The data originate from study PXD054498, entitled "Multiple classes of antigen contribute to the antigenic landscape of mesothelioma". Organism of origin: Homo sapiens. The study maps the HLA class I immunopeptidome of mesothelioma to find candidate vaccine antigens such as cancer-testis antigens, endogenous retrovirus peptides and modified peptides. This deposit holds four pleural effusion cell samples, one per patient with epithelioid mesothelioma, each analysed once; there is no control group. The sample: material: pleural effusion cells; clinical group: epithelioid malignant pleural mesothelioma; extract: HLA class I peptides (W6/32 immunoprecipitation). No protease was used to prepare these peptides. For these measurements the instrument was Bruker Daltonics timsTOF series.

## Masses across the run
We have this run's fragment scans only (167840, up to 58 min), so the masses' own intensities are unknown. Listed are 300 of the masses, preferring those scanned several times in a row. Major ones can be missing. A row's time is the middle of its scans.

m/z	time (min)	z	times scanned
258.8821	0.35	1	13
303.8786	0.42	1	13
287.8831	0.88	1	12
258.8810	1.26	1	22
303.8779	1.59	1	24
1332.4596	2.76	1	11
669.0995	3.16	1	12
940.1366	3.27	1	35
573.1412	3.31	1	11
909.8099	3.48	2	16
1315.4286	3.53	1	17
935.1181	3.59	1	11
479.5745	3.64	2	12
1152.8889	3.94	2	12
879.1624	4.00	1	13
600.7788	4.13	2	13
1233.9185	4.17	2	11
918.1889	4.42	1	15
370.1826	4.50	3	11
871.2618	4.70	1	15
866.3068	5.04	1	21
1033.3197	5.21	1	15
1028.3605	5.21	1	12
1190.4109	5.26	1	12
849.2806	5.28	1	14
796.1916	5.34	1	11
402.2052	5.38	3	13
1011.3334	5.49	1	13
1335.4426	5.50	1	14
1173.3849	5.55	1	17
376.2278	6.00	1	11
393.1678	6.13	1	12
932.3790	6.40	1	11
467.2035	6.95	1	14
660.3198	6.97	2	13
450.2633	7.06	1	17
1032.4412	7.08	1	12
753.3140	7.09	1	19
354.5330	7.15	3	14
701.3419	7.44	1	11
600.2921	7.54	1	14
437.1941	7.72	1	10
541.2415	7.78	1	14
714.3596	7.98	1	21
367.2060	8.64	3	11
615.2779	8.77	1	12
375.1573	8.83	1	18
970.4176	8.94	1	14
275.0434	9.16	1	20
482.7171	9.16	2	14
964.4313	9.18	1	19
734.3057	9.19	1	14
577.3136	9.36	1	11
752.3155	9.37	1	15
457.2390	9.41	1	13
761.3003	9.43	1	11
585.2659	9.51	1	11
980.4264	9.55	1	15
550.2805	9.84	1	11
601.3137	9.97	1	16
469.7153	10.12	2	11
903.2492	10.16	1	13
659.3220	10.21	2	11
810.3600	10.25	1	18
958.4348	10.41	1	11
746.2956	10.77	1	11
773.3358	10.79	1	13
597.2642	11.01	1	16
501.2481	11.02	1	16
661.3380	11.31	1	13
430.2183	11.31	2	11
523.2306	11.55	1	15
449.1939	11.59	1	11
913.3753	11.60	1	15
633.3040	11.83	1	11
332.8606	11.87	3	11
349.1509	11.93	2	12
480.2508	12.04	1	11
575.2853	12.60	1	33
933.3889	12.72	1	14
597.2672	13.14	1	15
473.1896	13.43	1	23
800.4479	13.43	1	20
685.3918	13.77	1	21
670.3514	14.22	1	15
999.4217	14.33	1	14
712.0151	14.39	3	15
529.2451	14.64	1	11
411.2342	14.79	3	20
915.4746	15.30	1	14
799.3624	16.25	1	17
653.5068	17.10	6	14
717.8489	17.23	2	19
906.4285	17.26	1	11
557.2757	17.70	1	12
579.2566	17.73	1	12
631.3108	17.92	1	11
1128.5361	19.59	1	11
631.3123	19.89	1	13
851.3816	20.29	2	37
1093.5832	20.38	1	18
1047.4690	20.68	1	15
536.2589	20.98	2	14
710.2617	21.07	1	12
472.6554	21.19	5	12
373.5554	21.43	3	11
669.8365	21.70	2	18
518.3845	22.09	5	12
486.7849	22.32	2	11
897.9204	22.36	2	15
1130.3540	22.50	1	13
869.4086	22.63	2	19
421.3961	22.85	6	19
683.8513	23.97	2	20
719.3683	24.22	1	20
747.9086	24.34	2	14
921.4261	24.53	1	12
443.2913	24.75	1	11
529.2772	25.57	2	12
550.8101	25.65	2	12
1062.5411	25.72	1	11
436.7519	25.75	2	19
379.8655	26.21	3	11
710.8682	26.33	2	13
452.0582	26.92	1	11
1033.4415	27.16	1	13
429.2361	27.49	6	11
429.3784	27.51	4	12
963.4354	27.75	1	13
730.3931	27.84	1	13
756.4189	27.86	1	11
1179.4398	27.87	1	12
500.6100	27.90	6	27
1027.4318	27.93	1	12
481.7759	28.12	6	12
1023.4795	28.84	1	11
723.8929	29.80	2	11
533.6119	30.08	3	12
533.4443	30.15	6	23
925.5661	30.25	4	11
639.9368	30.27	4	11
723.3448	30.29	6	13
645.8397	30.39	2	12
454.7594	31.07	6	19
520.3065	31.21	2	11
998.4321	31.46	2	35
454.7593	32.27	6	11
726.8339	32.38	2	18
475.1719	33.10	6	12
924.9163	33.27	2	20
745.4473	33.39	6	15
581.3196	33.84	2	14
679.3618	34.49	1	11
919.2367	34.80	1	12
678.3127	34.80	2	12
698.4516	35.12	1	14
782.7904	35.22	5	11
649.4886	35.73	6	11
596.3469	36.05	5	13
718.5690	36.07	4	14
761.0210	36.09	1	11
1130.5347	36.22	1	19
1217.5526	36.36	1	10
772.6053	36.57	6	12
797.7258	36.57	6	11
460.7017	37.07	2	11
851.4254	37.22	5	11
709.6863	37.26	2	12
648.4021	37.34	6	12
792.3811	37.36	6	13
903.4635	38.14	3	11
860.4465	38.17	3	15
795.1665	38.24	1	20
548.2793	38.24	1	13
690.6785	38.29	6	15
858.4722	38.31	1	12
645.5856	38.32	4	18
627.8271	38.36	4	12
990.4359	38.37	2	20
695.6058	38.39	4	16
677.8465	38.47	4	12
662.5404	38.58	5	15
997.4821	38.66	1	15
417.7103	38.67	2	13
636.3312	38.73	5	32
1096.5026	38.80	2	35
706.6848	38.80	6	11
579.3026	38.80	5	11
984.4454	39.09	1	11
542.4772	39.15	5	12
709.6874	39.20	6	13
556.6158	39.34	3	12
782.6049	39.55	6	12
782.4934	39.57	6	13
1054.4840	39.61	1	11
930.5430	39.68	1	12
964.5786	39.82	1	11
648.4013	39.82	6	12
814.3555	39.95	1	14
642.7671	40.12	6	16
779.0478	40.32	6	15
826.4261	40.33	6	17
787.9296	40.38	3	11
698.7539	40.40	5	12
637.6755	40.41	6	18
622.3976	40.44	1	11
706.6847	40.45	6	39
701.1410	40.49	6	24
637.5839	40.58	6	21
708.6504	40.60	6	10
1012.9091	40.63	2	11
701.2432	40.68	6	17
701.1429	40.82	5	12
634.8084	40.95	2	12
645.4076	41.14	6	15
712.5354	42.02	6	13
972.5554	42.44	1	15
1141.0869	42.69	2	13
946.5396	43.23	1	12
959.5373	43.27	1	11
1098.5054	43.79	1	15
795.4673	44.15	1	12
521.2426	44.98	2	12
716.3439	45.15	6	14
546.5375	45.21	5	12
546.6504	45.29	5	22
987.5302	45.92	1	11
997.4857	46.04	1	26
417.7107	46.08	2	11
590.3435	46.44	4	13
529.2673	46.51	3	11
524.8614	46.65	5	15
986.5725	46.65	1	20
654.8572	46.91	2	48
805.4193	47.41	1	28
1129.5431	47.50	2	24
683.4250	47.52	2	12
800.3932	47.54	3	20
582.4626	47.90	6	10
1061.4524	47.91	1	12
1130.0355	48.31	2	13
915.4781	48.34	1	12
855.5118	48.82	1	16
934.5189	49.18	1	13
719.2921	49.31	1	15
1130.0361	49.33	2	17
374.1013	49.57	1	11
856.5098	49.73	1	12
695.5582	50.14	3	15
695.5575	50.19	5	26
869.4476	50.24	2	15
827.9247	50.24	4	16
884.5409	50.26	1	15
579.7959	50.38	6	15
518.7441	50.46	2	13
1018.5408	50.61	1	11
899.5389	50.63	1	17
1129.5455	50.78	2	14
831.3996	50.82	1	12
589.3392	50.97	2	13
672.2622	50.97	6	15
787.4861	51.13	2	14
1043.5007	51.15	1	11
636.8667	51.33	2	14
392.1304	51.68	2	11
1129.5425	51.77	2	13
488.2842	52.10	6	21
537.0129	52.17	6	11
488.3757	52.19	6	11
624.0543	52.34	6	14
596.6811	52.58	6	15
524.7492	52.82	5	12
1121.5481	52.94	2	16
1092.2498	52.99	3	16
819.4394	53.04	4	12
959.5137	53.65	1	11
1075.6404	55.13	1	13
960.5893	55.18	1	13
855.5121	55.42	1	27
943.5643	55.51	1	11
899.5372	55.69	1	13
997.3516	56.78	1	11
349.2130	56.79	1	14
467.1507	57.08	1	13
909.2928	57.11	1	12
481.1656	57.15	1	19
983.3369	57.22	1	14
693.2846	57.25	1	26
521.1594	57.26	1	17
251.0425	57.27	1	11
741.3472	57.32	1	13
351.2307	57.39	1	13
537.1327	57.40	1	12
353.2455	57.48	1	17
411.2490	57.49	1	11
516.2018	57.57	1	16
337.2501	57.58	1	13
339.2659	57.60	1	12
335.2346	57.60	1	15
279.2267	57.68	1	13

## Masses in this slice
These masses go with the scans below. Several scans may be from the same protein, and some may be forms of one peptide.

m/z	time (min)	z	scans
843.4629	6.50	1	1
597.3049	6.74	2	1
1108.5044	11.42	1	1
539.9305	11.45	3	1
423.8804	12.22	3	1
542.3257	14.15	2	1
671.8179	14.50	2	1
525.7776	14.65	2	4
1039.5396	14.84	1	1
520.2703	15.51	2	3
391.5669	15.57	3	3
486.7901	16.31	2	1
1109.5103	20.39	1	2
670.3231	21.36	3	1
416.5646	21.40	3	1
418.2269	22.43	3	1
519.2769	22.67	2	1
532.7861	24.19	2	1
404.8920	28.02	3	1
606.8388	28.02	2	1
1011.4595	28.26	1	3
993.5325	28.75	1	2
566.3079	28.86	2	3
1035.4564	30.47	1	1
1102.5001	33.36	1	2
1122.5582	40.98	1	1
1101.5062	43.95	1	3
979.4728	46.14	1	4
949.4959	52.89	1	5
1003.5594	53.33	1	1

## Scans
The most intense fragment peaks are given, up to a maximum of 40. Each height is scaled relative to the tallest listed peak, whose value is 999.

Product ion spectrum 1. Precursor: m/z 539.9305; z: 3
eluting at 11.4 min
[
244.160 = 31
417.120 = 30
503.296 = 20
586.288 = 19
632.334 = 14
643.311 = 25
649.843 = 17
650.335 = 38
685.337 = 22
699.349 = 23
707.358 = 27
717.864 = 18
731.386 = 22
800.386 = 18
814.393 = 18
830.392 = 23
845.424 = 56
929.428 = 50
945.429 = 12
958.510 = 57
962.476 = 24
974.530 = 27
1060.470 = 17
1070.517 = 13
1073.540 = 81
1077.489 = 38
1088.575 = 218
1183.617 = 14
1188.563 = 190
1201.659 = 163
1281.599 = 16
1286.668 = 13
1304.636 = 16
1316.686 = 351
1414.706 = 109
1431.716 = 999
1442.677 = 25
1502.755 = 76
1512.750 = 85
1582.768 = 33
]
Fragment assignments: 244.160 = y2 | 503.296 = y4 | 632.334 = y5 | 974.530 = y8 | 1088.575 = y9 | 1201.659 = y10 | 1316.686 = y11 | 1431.716 = y12 | 1502.755 = y13 | 417.120 = b4 | 649.843 = y11-H2O++ | 650.335 = y11-NH3++ | 1414.706 = y12-NH3 | 707.358 = y12-H2O++
Assignment: DADDINSRVEMKPK, probability 99%
Protein: Aquaporin-1 (AQP1, P29972)

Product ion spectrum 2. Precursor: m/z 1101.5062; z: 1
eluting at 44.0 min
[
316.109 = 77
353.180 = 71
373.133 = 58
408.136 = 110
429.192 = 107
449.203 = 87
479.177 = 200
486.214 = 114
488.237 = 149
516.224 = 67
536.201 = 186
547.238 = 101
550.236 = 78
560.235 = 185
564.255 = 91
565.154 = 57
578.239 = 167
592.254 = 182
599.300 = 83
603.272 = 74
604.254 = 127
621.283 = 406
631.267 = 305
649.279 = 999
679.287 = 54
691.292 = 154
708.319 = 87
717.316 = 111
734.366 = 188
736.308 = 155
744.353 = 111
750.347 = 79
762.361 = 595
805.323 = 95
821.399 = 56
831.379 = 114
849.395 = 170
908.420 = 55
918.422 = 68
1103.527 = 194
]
Fragment assignments: 449.203 = b4 | 578.239 = b5 | 649.279 = b6 | 762.361 = b7 | 849.395 = b8 | 560.235 = b5-H2O | 631.267 = b6-H2O | 744.353 = b7-H2O | 831.379 = b8-H2O | 918.422 = b9-H2O | 621.283 = a6 | 734.366 = a7 | 821.399 = a8 | 316.109 = internal DEA | 408.136 = internal YDE | 429.192 = internal DEAI | 479.177 = internal YDEA
Assignment: GIYDEAISSF, probability 99%
Protein: Tubulin epsilon chain (TUBE1, Q9UJT0)

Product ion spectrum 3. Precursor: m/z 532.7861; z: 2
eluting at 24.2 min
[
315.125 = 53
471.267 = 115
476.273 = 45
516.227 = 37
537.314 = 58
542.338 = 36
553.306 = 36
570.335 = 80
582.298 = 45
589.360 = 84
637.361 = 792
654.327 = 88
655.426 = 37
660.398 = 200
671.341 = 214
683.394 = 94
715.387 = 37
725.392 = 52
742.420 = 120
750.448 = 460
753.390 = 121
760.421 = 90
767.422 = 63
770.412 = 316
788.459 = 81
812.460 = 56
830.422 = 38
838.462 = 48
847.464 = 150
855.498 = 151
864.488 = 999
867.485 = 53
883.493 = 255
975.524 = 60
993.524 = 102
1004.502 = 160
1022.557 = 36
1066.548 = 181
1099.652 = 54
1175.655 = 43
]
Fragment assignments: 637.361 = y5 | 750.448 = y6 | 864.488 = y7 | 993.524 = y8 | 315.125 = b3 | 671.341 = b6 | 770.412 = b7 | 883.493 = b8 | 847.464 = y7-NH3 | 975.524 = y8-H2O | 753.390 = b7-NH3 | 742.420 = a7 | 855.498 = a8 | 471.267 = internal NISR
Assignment: AENISRVLY, probability 99%
Protein: Glycogen phosphorylase, brain form (PYGB, P11216) (or a close relative)

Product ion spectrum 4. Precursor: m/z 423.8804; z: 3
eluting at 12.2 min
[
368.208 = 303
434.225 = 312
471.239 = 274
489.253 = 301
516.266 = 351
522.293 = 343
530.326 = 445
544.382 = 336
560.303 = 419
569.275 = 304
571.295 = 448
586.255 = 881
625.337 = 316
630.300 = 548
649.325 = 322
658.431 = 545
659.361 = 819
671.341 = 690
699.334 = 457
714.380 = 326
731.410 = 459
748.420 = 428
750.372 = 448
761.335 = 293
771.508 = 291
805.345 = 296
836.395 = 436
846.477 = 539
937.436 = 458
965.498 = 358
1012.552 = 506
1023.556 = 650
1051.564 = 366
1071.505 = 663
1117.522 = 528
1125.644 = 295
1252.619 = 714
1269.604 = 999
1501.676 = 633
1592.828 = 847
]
Fragment assignments: 571.295 = y4 | 586.255 = b5 | 699.334 = b6 | 836.395 = b7 | 937.436 = b8 | 569.275 = y9-NH3++ | 671.341 = a6
Assignment: DEARNLHTKW, probability 90%
Protein: Spectrin beta chain, non-erythrocytic 2 (SPTBN2, O15020)

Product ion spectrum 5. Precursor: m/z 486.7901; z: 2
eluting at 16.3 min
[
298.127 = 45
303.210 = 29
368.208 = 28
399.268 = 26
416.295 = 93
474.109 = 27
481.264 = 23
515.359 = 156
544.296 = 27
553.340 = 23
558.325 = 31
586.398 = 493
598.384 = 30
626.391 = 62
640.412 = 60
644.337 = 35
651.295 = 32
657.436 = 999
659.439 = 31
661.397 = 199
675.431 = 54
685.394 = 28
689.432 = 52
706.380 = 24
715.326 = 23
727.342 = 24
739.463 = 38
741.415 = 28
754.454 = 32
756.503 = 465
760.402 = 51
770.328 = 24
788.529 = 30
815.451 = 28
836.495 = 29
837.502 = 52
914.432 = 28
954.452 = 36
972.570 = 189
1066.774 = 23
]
Fragment assignments: 303.210 = y2 | 416.295 = y3 | 515.359 = y4 | 586.398 = y5 | 657.436 = y6 | 756.503 = y7 | 399.268 = y3-NH3 | 640.412 = y6-NH3 | 972.570 = prec
Assignment: DTVAAVLKR, probability 99%
Protein: Tumor protein p53-inducible protein 13 (TP53I13, Q8NBR0)

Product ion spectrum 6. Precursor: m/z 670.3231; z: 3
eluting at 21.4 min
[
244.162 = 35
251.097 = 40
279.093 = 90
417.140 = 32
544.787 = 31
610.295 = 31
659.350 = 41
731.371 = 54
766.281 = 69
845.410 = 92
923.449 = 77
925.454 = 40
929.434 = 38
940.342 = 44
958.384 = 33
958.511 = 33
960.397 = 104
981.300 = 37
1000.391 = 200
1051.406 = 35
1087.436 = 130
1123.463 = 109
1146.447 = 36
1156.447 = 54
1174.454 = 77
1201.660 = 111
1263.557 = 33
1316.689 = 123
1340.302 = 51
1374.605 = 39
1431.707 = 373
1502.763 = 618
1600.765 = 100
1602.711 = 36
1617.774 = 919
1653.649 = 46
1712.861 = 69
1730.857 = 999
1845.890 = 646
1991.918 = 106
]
Relative to scan 1, this peptide measures about 391.18 Da heavier. The peaks in common include scan 1's y2, y10, y11, y12 and y13.
Fragment assignments: 244.162 = y2 | 544.787 = y9++ | 1201.660 = y10 | 1316.689 = y11 | 1431.707 = y12 | 1502.763 = y13 | 1617.774 = y14 | 1730.857 = y15 | 1845.890 = y16 | 923.449 = y16++ | 279.093 = b2 | 1600.765 = y14-NH3 | 1712.861 = y15-H2O | 251.097 = a2
Assignment: YDLDADDINSRVEMKPK, probability 99%
Protein: Aquaporin-1 (AQP1, P29972)
Apparently also in the isolation window: DTYDDRAYSSF (2+), giving 960.397 = y8 | 1000.391 = b8 | 1087.436 = b9 | 1123.463 = y9 | 1174.454 = b10

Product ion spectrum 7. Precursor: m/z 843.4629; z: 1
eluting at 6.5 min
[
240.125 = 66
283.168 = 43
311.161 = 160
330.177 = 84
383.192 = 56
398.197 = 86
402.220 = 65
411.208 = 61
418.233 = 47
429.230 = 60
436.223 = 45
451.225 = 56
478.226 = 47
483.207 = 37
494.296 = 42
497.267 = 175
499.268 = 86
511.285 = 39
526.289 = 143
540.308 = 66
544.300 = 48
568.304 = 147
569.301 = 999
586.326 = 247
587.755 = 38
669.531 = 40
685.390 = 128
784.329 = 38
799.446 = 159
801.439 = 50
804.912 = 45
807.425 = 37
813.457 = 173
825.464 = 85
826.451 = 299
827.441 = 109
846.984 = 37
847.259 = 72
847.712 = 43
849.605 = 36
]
Fragment assignments: 418.233 = y4 | 586.326 = y6 | 685.390 = y7 | 497.267 = b6 | 568.304 = b7 | 569.301 = y6-NH3 | 540.308 = a7
Assignment: SAVPAAATR, probability 99%
Protein: BTB/POZ domain-containing adapter for CUL3-mediated RhoA degradation protein 3 (KCTD10, Q9H3F6)

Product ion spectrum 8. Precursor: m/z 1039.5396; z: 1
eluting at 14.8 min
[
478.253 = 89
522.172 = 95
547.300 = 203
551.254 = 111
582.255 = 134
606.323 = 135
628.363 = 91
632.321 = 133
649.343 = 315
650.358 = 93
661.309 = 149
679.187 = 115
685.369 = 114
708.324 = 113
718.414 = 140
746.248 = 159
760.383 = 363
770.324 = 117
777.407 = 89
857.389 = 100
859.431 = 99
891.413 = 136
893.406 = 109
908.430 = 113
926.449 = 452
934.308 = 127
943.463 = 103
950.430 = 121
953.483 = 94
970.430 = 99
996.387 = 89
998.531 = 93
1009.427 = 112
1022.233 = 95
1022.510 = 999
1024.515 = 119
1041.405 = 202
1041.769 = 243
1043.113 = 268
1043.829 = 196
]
Fragment assignments: 547.300 = y4 | 649.343 = b6 | 777.407 = b7 | 908.430 = b8 | 632.321 = b6-NH3 | 760.383 = b7-NH3 | 891.413 = b8-NH3 | 1022.510 = prec-NH3
Assignment: NHAAVRQML, probability 99%
Protein: Dedicator of cytokinesis protein 10 (DOCK10, Q96BY6)

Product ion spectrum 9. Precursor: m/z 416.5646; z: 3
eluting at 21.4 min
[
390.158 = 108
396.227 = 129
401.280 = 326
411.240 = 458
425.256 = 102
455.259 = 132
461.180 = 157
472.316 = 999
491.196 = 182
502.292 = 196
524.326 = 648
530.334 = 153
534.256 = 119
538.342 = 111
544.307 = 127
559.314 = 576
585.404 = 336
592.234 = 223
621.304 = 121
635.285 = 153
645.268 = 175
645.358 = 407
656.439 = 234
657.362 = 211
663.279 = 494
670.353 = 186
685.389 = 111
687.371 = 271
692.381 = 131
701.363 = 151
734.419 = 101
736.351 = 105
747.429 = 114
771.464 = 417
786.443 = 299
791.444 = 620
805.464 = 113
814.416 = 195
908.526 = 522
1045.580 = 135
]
Fragment assignments: 401.280 = y3 | 472.316 = y4 | 585.404 = y5 | 656.439 = y6 | 771.464 = y7 | 908.526 = y8 | 1045.580 = y9 | 592.234 = b5 | 663.279 = b6 | 645.268 = b6-H2O | 635.285 = a6 | 461.180 = internal HHDA | 491.196 = internal THHD
Assignment: TTHHDALAILR, probability 99%
Protein: Pro-interleukin-16 (IL16, Q14005)

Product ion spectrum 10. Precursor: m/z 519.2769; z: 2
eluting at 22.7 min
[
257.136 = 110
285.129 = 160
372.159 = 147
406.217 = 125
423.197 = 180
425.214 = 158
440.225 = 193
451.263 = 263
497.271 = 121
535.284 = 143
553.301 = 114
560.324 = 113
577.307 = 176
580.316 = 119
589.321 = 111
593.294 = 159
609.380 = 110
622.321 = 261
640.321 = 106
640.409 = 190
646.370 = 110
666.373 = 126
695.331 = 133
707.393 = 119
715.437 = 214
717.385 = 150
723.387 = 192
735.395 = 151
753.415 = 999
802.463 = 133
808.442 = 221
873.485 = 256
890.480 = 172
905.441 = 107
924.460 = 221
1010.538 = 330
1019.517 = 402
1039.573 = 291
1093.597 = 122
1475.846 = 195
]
Fragment assignments: 440.225 = y4 | 553.301 = y5 | 666.373 = y6 | 753.415 = y7 | 890.480 = y8 | 285.129 = b2 | 372.159 = b3 | 735.395 = b6 | 425.214 = b7++ | 423.197 = y4-NH3 | 580.316 = b5-H2O | 717.385 = b6-H2O | 257.136 = a2 | 707.393 = a6 | 451.263 = internal HSII
Assignment: FHSIIHNGL, probability 99%
Protein: Protein mono-ADP-ribosyltransferase PARP16 (PARP16, Q8N5Y8)

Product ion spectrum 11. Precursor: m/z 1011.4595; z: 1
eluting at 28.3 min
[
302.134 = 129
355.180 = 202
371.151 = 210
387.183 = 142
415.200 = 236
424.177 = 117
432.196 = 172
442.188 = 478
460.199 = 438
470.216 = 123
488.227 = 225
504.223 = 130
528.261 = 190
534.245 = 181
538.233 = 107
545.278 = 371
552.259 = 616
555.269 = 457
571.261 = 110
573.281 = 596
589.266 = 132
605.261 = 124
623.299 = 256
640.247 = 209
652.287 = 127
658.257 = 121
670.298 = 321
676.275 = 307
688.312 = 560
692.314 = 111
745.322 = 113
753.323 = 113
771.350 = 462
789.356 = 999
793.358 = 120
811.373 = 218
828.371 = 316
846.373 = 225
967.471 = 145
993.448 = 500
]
Fragment assignments: 552.259 = y5 | 623.299 = y6 | 811.373 = y8 | 302.134 = b3 | 460.199 = b5 | 573.281 = b6 | 688.312 = b7 | 789.356 = b8 | 846.373 = b9 | 534.245 = y5-H2O | 692.314 = y7-H2O | 793.358 = y8-H2O | 442.188 = b5-H2O | 555.269 = b6-H2O | 670.298 = b7-H2O | 771.350 = b8-H2O | 828.371 = b9-H2O | 993.448 = prec-H2O | 387.183 = internal SALD
Assignment: AETSALDTGF, probability 99%
Protein: Pro-interleukin-16 (IL16, Q14005)

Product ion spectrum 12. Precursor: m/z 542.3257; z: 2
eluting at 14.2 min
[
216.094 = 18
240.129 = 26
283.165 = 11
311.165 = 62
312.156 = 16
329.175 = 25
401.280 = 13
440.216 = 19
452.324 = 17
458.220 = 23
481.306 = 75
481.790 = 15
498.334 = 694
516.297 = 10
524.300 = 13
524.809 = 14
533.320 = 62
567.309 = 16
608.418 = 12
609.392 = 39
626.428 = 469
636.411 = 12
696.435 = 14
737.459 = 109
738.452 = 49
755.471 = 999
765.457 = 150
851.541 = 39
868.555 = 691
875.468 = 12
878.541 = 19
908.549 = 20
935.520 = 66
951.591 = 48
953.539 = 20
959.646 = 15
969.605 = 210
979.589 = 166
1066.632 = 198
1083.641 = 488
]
Fragment assignments: 401.280 = y3 | 498.334 = y4 | 626.428 = y5 | 755.471 = y6 | 868.555 = y7 | 969.605 = y8 | 216.094 = b2 | 329.175 = b3 | 458.220 = b4 | 481.306 = y4-NH3 | 609.392 = y5-NH3 | 737.459 = y6-H2O | 738.452 = y6-NH3 | 851.541 = y7-NH3 | 951.591 = y8-H2O | 311.165 = b3-H2O | 312.156 = b3-NH3 | 440.216 = b4-H2O | 533.320 = prec-H2O++ | 1083.641 = prec | 452.324 = internal KPIL
Assignment: NTIEKPILR, probability 99%
Protein: Sentrin-specific protease 7 (SENP7, Q9BQF6)

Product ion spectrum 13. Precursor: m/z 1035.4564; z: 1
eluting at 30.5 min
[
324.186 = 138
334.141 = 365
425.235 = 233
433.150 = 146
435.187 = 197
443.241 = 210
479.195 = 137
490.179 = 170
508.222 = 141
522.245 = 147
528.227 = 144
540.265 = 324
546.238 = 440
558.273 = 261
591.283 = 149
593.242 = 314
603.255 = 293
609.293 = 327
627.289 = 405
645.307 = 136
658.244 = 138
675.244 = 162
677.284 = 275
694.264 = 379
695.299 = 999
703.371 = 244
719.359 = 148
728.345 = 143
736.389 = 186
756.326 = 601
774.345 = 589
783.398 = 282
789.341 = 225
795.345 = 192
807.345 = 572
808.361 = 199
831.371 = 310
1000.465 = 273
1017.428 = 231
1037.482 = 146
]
Fragment assignments: 694.264 = y6 | 807.345 = y7 | 443.241 = b4 | 558.273 = b5 | 645.307 = b6 | 774.345 = b7 | 831.371 = b8 | 789.341 = y7-H2O | 425.235 = b4-H2O | 540.265 = b5-H2O | 627.289 = b6-H2O | 756.326 = b7-H2O | 1017.428 = prec-H2O | 433.150 = internal TDSE | 808.361 = y7 isotope
Assignment: EVLTDSEGW, probability 99%
Protein: BTB/POZ domain-containing adapter for CUL3-mediated RhoA degradation protein 3 (KCTD10, Q9H3F6)

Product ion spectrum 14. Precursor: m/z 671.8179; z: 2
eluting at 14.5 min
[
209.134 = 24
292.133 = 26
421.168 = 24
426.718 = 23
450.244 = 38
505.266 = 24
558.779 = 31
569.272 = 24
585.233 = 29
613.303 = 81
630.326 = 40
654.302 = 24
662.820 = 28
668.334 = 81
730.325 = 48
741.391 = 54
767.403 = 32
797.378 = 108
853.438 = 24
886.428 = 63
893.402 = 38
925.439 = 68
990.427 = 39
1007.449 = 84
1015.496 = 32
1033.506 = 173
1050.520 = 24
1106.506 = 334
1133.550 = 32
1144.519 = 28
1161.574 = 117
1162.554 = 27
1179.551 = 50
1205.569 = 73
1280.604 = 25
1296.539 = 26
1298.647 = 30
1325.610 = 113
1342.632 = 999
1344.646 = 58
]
Fragment assignments: 730.325 = y5 | 893.402 = y6 | 1007.449 = y7 | 1106.506 = y8 | 1205.569 = y9 | 450.244 = b4 | 613.303 = b5 | 741.391 = b6 | 1033.506 = b8 | 1161.574 = b9 | 421.168 = y3-H2O | 585.233 = y4-NH3 | 990.427 = y7-NH3 | 886.428 = b7-H2O | 1015.496 = b8-H2O | 1144.519 = b9-NH3 | 209.134 = a2 | 662.820 = prec-H2O++ | 1342.632 = prec | 505.266 = internal VNYK | 569.272 = internal NYKY
Assignment: HVVNYKYEQY, probability 99%
Protein: Dedicator of cytokinesis protein 10 (DOCK10, Q96BY6)

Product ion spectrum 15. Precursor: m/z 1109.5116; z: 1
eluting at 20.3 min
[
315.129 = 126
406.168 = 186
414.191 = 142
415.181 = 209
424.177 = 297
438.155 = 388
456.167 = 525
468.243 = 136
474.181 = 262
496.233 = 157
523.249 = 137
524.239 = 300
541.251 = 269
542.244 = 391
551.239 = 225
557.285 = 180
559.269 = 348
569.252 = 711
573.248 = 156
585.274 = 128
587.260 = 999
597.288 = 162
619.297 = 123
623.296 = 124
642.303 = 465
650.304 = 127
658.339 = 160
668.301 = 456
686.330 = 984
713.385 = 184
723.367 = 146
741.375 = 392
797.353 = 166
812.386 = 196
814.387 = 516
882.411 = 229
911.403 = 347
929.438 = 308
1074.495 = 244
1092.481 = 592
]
Fragment assignments: 424.177 = y3 | 523.249 = y4 | 474.181 = b4 | 587.260 = b5 | 686.330 = b6 | 814.387 = b7 | 406.168 = y3-H2O | 619.297 = y5-NH3 | 456.167 = b4-H2O | 569.252 = b5-H2O | 797.353 = b7-NH3 | 911.403 = b8-NH3 | 559.269 = a5 | 658.339 = a6 | 1092.481 = prec-NH3
Assignment: EENTLVQNY, probability 99%
Protein: TATA-binding protein-associated factor 172 (BTAF1, O14981)

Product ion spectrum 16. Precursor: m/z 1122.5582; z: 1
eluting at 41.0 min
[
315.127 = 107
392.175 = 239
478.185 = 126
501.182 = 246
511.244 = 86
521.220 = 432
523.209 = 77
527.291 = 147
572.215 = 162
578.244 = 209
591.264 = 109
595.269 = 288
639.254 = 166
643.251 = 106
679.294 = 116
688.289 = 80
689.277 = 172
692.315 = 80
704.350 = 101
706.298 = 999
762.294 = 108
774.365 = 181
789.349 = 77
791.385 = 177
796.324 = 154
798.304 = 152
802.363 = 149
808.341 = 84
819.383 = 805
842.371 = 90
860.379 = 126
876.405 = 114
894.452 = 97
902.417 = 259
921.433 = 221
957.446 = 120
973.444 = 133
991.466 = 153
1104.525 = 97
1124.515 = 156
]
Fragment assignments: 894.452 = y8 | 392.175 = b3 | 521.220 = b4 | 578.244 = b5 | 706.298 = b6 | 819.383 = b7 | 991.466 = b9 | 688.289 = b6-H2O | 689.277 = b6-NH3 | 802.363 = b7-NH3 | 902.417 = b8-H2O | 791.385 = a7 | 315.127 = internal EGQ | 478.185 = internal YEGQ
Assignment: DIYEGQITAL, probability 50% or DIYEGQITAI, probability 50%
Protein: Cholesterol transporter ABCA5 (ABCA5, Q8WWZ7) (or a close relative)

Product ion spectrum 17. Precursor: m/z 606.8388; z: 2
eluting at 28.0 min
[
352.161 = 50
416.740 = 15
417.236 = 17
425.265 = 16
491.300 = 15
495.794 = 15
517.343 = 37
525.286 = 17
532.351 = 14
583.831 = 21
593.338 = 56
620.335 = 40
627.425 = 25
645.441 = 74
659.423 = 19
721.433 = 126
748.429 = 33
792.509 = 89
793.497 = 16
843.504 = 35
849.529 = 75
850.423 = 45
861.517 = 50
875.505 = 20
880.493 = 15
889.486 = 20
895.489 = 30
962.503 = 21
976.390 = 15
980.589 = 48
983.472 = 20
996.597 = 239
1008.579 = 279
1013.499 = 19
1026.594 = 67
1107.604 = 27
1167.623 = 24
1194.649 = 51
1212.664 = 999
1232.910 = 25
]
Fragment assignments: 352.161 = y2 | 593.338 = y4 | 721.433 = y5 | 849.529 = y6 | 425.265 = y6++ | 996.597 = y7 | 620.335 = b5 | 748.429 = b6 | 861.517 = b7 | 1008.579 = b8 | 843.504 = b7-H2O | 495.794 = b8-H2O++ | 980.589 = a8 | 1212.664 = prec | 517.343 = internal KKLF | 532.351 = internal FKKK
Assignment: SEFKKKLFW, probability 99%
Protein: Aquaporin-1 (AQP1, P29972)

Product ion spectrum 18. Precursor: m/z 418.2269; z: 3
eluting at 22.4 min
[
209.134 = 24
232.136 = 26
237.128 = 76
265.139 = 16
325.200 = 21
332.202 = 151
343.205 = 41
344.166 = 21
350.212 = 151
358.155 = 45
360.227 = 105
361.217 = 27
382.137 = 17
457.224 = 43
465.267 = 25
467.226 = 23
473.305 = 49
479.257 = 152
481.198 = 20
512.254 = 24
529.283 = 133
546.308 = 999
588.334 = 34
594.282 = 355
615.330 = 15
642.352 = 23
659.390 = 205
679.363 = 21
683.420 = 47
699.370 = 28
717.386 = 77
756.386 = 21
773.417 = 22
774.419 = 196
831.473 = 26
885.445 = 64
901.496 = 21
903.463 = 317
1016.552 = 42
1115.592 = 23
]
Fragment assignments: 546.308 = y4 | 659.390 = y5 | 774.419 = y6 | 903.463 = y7 | 1016.552 = y8 | 1115.592 = y9 | 237.128 = b2 | 350.212 = b3 | 479.257 = b4 | 594.282 = b5 | 344.166 = y2-NH3 | 529.283 = y4-NH3 | 265.139 = y4-NH3++ | 642.352 = y5-NH3 | 885.445 = y7-H2O | 332.202 = b3-H2O | 209.134 = a2 | 358.155 = internal IED | 457.224 = internal VIED
Assignment: HVIEDIKGRW, probability 99%
Protein: DEP domain-containing protein 1A (DEPDC1, Q5TB30)

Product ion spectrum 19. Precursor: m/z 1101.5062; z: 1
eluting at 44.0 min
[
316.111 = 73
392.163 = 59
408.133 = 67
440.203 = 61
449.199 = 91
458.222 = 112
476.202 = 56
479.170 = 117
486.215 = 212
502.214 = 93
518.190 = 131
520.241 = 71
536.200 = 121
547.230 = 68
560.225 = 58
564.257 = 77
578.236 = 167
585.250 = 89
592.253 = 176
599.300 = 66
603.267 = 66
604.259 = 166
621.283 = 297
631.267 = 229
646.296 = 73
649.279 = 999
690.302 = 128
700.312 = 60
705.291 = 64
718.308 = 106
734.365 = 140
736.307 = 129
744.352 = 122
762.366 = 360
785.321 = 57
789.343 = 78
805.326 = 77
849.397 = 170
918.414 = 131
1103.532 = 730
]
Same precursor as scan 2 and at about the same time. Shared peaks include that scan's b4, b5, b6, b7 and b8.
Fragment assignments: 449.199 = b4 | 578.236 = b5 | 649.279 = b6 | 762.366 = b7 | 849.397 = b8 | 560.225 = b5-H2O | 631.267 = b6-H2O | 744.352 = b7-H2O | 918.414 = b9-H2O | 621.283 = a6 | 734.365 = a7 | 316.111 = internal DEA | 408.133 = internal YDE | 479.170 = internal YDEA
Assignment: GIYDEAISSF, probability 99%
Protein: Tubulin epsilon chain (TUBE1, Q9UJT0)

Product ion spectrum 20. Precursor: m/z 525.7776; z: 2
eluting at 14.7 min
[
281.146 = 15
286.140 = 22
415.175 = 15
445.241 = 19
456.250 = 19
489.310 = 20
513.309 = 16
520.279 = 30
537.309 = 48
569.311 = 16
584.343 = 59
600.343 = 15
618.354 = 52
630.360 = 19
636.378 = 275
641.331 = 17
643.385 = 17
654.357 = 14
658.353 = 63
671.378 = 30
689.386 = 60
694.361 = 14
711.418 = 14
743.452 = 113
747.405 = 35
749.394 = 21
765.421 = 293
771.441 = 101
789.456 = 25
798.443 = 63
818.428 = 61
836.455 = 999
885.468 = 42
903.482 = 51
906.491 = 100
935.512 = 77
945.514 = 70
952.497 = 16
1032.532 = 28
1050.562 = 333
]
Fragment assignments: 537.309 = y4 | 636.378 = y5 | 765.421 = y6 | 836.455 = y7 | 935.512 = y8 | 286.140 = b3 | 415.175 = b4 | 798.443 = b7 | 885.468 = b8 | 520.279 = y4-NH3 | 618.354 = y5-H2O | 747.405 = y6-H2O | 818.428 = y7-H2O | 1050.562 = prec | 456.250 = internal AEVR | 513.309 = internal EVRK
Assignment: DVAEVRKSF, probability 99%
Protein: Glycogen phosphorylase, brain form (PYGB, P11216)

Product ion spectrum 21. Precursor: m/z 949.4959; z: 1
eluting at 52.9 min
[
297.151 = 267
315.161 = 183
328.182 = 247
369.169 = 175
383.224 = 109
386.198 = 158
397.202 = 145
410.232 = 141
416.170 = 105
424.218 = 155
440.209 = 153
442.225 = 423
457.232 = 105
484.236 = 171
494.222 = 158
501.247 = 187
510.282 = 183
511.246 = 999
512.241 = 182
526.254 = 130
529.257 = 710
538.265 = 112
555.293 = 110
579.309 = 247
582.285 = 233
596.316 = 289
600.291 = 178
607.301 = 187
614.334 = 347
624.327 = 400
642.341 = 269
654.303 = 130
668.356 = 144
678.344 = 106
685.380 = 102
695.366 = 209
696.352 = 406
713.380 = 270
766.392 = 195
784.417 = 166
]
Fragment assignments: 328.182 = b3 | 442.225 = b4 | 529.257 = b5 | 642.341 = b6 | 713.380 = b7 | 784.417 = b8 | 424.218 = b4-H2O | 511.246 = b5-H2O | 512.241 = b5-NH3 | 624.327 = b6-H2O | 695.366 = b7-H2O | 696.352 = b7-NH3 | 766.392 = b8-H2O | 685.380 = a7 | 297.151 = internal LNS-H2O | 315.161 = internal LNS | 386.198 = internal NSIA
Assignment: DVLNSIAAF, probability 95%
Protein: Dedicator of cytokinesis protein 10 (DOCK10, Q96BY6)

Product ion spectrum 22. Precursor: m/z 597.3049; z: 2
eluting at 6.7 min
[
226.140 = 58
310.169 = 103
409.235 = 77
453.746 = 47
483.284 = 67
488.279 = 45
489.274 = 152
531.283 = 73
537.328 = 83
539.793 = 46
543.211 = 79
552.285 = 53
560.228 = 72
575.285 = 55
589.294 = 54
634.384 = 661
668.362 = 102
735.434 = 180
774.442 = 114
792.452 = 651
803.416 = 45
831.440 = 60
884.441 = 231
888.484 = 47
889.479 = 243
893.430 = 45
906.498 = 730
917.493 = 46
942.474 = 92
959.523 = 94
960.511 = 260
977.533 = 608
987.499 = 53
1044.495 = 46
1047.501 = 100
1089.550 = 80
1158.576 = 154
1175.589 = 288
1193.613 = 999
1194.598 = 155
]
Fragment assignments: 310.169 = y2 | 409.235 = y3 | 537.328 = y4 | 634.384 = y5 | 735.434 = y6 | 792.452 = y7 | 906.498 = y8 | 453.746 = y8++ | 977.533 = y9 | 489.274 = y9++ | 539.793 = y10++ | 560.228 = b6 | 884.441 = b9 | 1047.501 = b10 | 774.442 = y7-H2O | 888.484 = y8-H2O | 889.479 = y8-NH3 | 959.523 = y9-H2O | 960.511 = y9-NH3 | 531.283 = y10-NH3++ | 543.211 = b6-NH3 | 1193.613 = prec | 488.279 = internal PKVY | 1194.598 = prec isotope
Assignment: DTANGTPKVYK, probability 99%
Protein: Pro-interleukin-16 (IL16, Q14005)

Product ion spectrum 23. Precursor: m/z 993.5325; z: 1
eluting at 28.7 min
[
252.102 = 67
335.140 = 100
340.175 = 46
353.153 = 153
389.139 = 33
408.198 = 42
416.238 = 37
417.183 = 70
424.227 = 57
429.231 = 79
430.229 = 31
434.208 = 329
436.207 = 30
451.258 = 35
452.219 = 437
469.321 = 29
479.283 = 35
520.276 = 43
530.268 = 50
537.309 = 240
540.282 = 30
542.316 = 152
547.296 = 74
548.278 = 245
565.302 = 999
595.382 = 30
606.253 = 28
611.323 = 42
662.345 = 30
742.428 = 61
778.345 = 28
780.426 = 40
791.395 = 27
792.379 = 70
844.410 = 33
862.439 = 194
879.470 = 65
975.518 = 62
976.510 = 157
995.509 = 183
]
Fragment assignments: 429.231 = y4 | 542.316 = y5 | 742.428 = y7 | 879.470 = y8 | 252.102 = b2 | 353.153 = b3 | 452.219 = b4 | 565.302 = b5 | 662.345 = b6 | 791.395 = b7 | 862.439 = b8 | 434.208 = b4-H2O | 547.296 = b5-H2O | 548.278 = b5-NH3 | 844.410 = b8-H2O | 424.227 = a4 | 537.309 = a5 | 975.518 = prec-H2O | 976.510 = prec-NH3 | 451.258 = internal HTVL | 430.229 = y4 isotope
Assignment: NHTVLPEAL, probability 99%
Protein: Glycogen phosphorylase, brain form (PYGB, P11216) (or a close relative)

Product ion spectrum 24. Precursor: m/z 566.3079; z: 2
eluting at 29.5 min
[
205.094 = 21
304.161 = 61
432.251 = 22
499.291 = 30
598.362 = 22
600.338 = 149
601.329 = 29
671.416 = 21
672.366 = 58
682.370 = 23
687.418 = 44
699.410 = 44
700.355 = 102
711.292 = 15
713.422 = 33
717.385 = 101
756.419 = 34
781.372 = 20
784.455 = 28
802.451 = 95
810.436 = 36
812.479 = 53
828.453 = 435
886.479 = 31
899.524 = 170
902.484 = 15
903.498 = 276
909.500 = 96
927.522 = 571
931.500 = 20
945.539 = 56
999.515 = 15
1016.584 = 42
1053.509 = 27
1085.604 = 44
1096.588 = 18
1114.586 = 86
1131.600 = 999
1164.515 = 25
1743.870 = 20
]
Fragment assignments: 205.094 = y1 | 304.161 = y2 | 432.251 = y3 | 687.418 = y5 | 802.451 = y6 | 903.498 = y7 | 1016.584 = y8 | 700.355 = b6 | 828.453 = b7 | 927.522 = b8 | 784.455 = y6-H2O | 886.479 = y7-NH3 | 810.436 = b7-H2O | 909.500 = b8-H2O | 672.366 = a6 | 899.524 = a8 | 1131.600 = prec | 499.291 = internal DRVK
Assignment: DLTDRVKVW, probability 99%
Protein: Aquaporin-1 (AQP1, P29972)

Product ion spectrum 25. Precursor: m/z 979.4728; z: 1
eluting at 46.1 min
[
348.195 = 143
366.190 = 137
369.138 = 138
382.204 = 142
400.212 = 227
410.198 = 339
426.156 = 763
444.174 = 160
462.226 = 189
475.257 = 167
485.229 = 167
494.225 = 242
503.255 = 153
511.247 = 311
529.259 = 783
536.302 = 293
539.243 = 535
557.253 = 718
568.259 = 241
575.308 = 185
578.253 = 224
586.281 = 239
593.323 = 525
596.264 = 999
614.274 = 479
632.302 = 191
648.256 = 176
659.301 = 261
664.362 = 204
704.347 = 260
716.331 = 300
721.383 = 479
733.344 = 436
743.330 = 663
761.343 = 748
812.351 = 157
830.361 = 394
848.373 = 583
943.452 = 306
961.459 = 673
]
Fragment assignments: 536.302 = y5 | 593.323 = y6 | 664.362 = y7 | 721.383 = y8 | 444.174 = b5 | 557.253 = b6 | 614.274 = b7 | 761.343 = b8 | 848.373 = b9 | 348.195 = y3-H2O | 426.156 = b5-H2O | 539.243 = b6-H2O | 596.264 = b7-H2O | 743.330 = b8-H2O | 830.361 = b9-H2O | 529.259 = a6 | 586.281 = a7 | 733.344 = a8 | 961.459 = prec-H2O
Assignment: EEGAGLGFSL, probability 99%
Protein: Pro-interleukin-16 (IL16, Q14005)

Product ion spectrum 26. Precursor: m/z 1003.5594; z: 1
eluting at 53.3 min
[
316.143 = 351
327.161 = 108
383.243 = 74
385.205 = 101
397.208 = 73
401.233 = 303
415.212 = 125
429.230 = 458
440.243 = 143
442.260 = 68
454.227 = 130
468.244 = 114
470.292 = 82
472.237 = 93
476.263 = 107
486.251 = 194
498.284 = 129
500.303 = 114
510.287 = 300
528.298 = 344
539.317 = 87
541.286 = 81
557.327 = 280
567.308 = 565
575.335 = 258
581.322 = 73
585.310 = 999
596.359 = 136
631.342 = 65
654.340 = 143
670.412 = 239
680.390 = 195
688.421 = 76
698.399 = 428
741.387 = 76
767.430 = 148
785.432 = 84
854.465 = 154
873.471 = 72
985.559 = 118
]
Fragment assignments: 476.263 = y5 | 575.335 = y6 | 688.421 = y7 | 316.143 = b3 | 429.230 = b4 | 528.298 = b5 | 585.310 = b6 | 698.399 = b7 | 785.432 = b8 | 401.233 = y4-H2O | 557.327 = y6-H2O | 670.412 = y7-H2O | 510.287 = b5-H2O | 567.308 = b6-H2O | 680.390 = b7-H2O | 767.430 = b8-H2O | 854.465 = b9-H2O | 500.303 = a5 | 985.559 = prec-H2O | 385.205 = internal DIVG
Assignment: SIDIVGISSL, probability 99%
Protein: Sentrin-specific protease 7 (SENP7, Q9BQF6)

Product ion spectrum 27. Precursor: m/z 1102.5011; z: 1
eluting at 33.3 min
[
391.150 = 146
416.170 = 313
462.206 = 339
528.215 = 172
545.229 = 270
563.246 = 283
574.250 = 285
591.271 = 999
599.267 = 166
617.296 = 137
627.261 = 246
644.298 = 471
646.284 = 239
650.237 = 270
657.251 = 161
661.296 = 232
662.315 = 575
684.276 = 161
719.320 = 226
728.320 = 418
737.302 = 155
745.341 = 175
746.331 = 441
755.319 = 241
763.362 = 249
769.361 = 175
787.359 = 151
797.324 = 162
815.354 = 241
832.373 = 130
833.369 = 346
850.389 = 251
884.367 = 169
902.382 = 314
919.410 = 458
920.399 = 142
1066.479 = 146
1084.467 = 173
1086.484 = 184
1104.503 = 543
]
Fragment assignments: 755.319 = y7 | 902.382 = y8 | 591.271 = b5 | 662.315 = b6 | 763.362 = b7 | 850.389 = b8 | 737.302 = y7-H2O | 884.367 = y8-H2O | 574.250 = b5-NH3 | 644.298 = b6-H2O | 745.341 = b7-H2O | 746.331 = b7-NH3 | 832.373 = b8-H2O | 833.369 = b8-NH3 | 919.410 = b9-H2O | 920.399 = b9-NH3 | 1084.467 = prec-H2O | 416.170 = internal NEAT
Assignment: TVFNEATSSF, probability 99%
Protein: TATA-binding protein-associated factor 172 (BTAF1, O14981)

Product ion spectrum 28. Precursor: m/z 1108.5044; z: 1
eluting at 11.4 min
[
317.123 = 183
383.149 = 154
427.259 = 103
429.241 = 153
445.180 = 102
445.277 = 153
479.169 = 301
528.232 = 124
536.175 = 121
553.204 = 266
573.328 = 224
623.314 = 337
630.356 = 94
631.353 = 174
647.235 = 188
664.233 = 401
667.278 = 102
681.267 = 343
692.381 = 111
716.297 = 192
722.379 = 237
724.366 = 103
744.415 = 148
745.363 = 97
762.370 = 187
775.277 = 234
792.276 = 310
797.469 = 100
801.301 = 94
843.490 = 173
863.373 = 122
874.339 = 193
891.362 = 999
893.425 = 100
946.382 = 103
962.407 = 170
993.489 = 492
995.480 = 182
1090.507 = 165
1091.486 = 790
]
Fragment assignments: 445.277 = y4 | 573.328 = y5 | 630.356 = y6 | 993.489 = y9 | 479.169 = b4 | 536.175 = b5 | 664.233 = b6 | 792.276 = b7 | 891.362 = b8 | 962.407 = b9 | 427.259 = y4-H2O | 647.235 = b6-NH3 | 775.277 = b7-NH3 | 874.339 = b8-NH3 | 863.373 = a8 | 1090.507 = prec-H2O | 1091.486 = prec-NH3 | 317.123 = internal MGQ | 445.180 = internal MGQQ
Assignment: DTMMGQQVAK, probability 99%
Protein: Prostaglandin reductase 1 (PTGR1, Q14914)

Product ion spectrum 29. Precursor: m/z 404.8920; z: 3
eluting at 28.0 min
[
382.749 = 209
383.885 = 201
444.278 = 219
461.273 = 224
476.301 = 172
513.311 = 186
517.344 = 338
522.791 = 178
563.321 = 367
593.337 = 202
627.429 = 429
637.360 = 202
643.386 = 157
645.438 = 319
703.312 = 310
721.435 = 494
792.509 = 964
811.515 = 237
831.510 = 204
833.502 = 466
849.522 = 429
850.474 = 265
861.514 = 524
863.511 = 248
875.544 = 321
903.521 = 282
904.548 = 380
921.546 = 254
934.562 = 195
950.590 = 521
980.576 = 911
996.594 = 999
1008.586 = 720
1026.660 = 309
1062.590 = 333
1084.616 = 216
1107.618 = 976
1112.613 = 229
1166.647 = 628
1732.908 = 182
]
Same neutral mass as scan 17, in a different charge state and at about the same time. Shared peaks include scan 17's b7, b8, y4, y5, y6 and y7.
Fragment assignments: 593.337 = y4 | 721.435 = y5 | 849.522 = y6 | 996.594 = y7 | 563.321 = y8++ | 861.514 = b7 | 1008.586 = b8 | 1107.618 = y8-H2O | 980.576 = a8 | 517.344 = internal KKLF
Assignment: SEFKKKLFW, probability 99%
Protein: Aquaporin-1 (AQP1, P29972)

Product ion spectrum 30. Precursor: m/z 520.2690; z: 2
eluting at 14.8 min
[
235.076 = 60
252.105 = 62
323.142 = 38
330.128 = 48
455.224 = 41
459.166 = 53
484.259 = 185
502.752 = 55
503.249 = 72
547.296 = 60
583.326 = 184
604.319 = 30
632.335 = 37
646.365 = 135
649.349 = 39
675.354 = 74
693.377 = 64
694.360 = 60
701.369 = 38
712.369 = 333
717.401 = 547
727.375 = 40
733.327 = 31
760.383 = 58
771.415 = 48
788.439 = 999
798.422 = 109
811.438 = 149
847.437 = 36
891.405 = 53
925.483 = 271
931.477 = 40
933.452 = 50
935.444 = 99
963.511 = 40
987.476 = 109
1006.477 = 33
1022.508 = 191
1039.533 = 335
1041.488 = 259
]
Fragment assignments: 547.296 = y4 | 646.365 = y5 | 717.401 = y6 | 788.439 = y7 | 925.483 = y8 | 252.105 = b2 | 323.142 = b3 | 649.349 = b6 | 771.415 = y7-NH3 | 235.076 = b2-NH3 | 760.383 = b7-NH3 | 891.405 = b8-NH3 | 1039.533 = prec
Assignment: NHAAVRQML, probability 99%
Protein: Dedicator of cytokinesis protein 10 (DOCK10, Q96BY6)

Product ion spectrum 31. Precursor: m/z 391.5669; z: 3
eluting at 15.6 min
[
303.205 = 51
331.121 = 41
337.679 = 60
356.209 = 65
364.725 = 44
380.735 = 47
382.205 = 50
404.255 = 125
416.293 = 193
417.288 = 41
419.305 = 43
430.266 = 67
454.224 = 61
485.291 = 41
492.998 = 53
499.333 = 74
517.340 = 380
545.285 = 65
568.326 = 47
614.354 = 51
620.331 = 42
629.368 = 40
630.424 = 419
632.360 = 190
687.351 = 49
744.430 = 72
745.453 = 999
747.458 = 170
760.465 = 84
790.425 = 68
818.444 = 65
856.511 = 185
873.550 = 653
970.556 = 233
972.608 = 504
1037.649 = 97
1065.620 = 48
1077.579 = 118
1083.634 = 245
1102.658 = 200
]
Fragment assignments: 416.293 = y3 | 517.340 = y4 | 630.424 = y5 | 745.453 = y6 | 873.550 = y7 | 972.608 = y8 | 499.333 = y4-H2O | 856.511 = y7-NH3 | 1083.634 = y9-H2O
Assignment: AEVKDLTKRI, probability 99%
Protein: Dedicator of cytokinesis protein 10 (DOCK10, Q96BY6) (or a close relative)

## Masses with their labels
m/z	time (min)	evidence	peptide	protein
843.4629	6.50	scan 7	SAVPAAATR	KCTD10
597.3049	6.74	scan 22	DTANGTPKVYK	IL16
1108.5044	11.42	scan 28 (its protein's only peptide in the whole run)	DTMMGQQVAK	PTGR1 (rests on one peptide)
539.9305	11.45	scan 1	DADDINSRVEMKPK	AQP1
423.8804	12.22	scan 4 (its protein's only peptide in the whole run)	DEARNLHTKW	SPTBN2 (rests on one peptide)
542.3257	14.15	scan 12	NTIEKPILR	SENP7
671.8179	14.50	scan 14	HVVNYKYEQY	DOCK10
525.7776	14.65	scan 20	DVAEVRKSF	PYGB
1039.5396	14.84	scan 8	NHAAVRQML	DOCK10
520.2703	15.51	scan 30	NHAAVRQML	DOCK10
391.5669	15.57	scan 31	AEVKDLTKRI	DOCK10 (or a close relative)
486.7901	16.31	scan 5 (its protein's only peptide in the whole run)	DTVAAVLKR	TP53I13 (rests on one peptide)
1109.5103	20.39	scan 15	EENTLVQNY	BTAF1
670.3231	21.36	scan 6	YDLDADDINSRVEMKPK	AQP1
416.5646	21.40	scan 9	TTHHDALAILR	IL16
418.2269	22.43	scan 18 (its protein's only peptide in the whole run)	HVIEDIKGRW	DEPDC1 (rests on one peptide)
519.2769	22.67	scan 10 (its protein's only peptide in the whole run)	FHSIIHNGL	PARP16 (rests on one peptide)
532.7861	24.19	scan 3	AENISRVLY	PYGB (or a close relative)
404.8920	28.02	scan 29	SEFKKKLFW	AQP1
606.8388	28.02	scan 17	SEFKKKLFW	AQP1
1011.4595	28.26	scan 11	AETSALDTGF	IL16
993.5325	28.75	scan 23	NHTVLPEAL	PYGB (or a close relative)
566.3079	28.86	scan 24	DLTDRVKVW	AQP1
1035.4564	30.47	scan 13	EVLTDSEGW	KCTD10
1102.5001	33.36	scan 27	TVFNEATSSF	BTAF1
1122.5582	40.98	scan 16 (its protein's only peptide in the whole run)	DIYEGQITAL (I or L uncertain)	ABCA5 (or a close relative) (rests on one peptide)
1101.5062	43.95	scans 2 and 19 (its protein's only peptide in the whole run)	GIYDEAISSF	TUBE1 (rests on one peptide)
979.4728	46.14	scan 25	EEGAGLGFSL	IL16
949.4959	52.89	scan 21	DVLNSIAAF	DOCK10
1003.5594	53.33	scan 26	SIDIVGISSL	SENP7

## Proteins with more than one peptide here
- Scans 1, 6, 17, 24 and 29: 4 peptides of Aquaporin-1 (AQP1, P29972). These scans cover residues 3-11, 237-245 and 253-269 of its 269 residues.
- Scans 3, 20 and 23: 3 peptides of Glycogen phosphorylase, brain form (PYGB, P11216). These scans cover residues 24-32, 273-281 and 377-385 of its 843 residues. 2 of the peptides could also come from a close relative.
- Scans 7 and 13: 2 peptides of BTB/POZ domain-containing adapter for CUL3-mediated RhoA degradation protein 3 (KCTD10, Q9H3F6). These scans cover residues 12-20 and 66-74 of its 313 residues.
- Scans 8, 14, 21, 30 and 31: 4 peptides of Dedicator of cytokinesis protein 10 (DOCK10, Q96BY6). These scans cover residues 121-130, 447-455, 1265-1273 and 1652-1661 of its 2186 residues. 1 of the peptides could also come from a close relative.
- Scans 9, 11, 22 and 25: 4 peptides of Pro-interleukin-16 (IL16, Q14005). These scans cover residues 762-772, 1038-1047, 1119-1128 and 1173-1183 of its 1332 residues.
- Scans 12 and 26: 2 peptides of Sentrin-specific protease 7 (SENP7, Q9BQF6). These scans cover residues 399-408 and 417-425 of its 1050 residues.
- Scans 15 and 27: 2 peptides of TATA-binding protein-associated factor 172 (BTAF1, O14981). These scans cover residues 812-821 and 888-896 of its 1849 residues.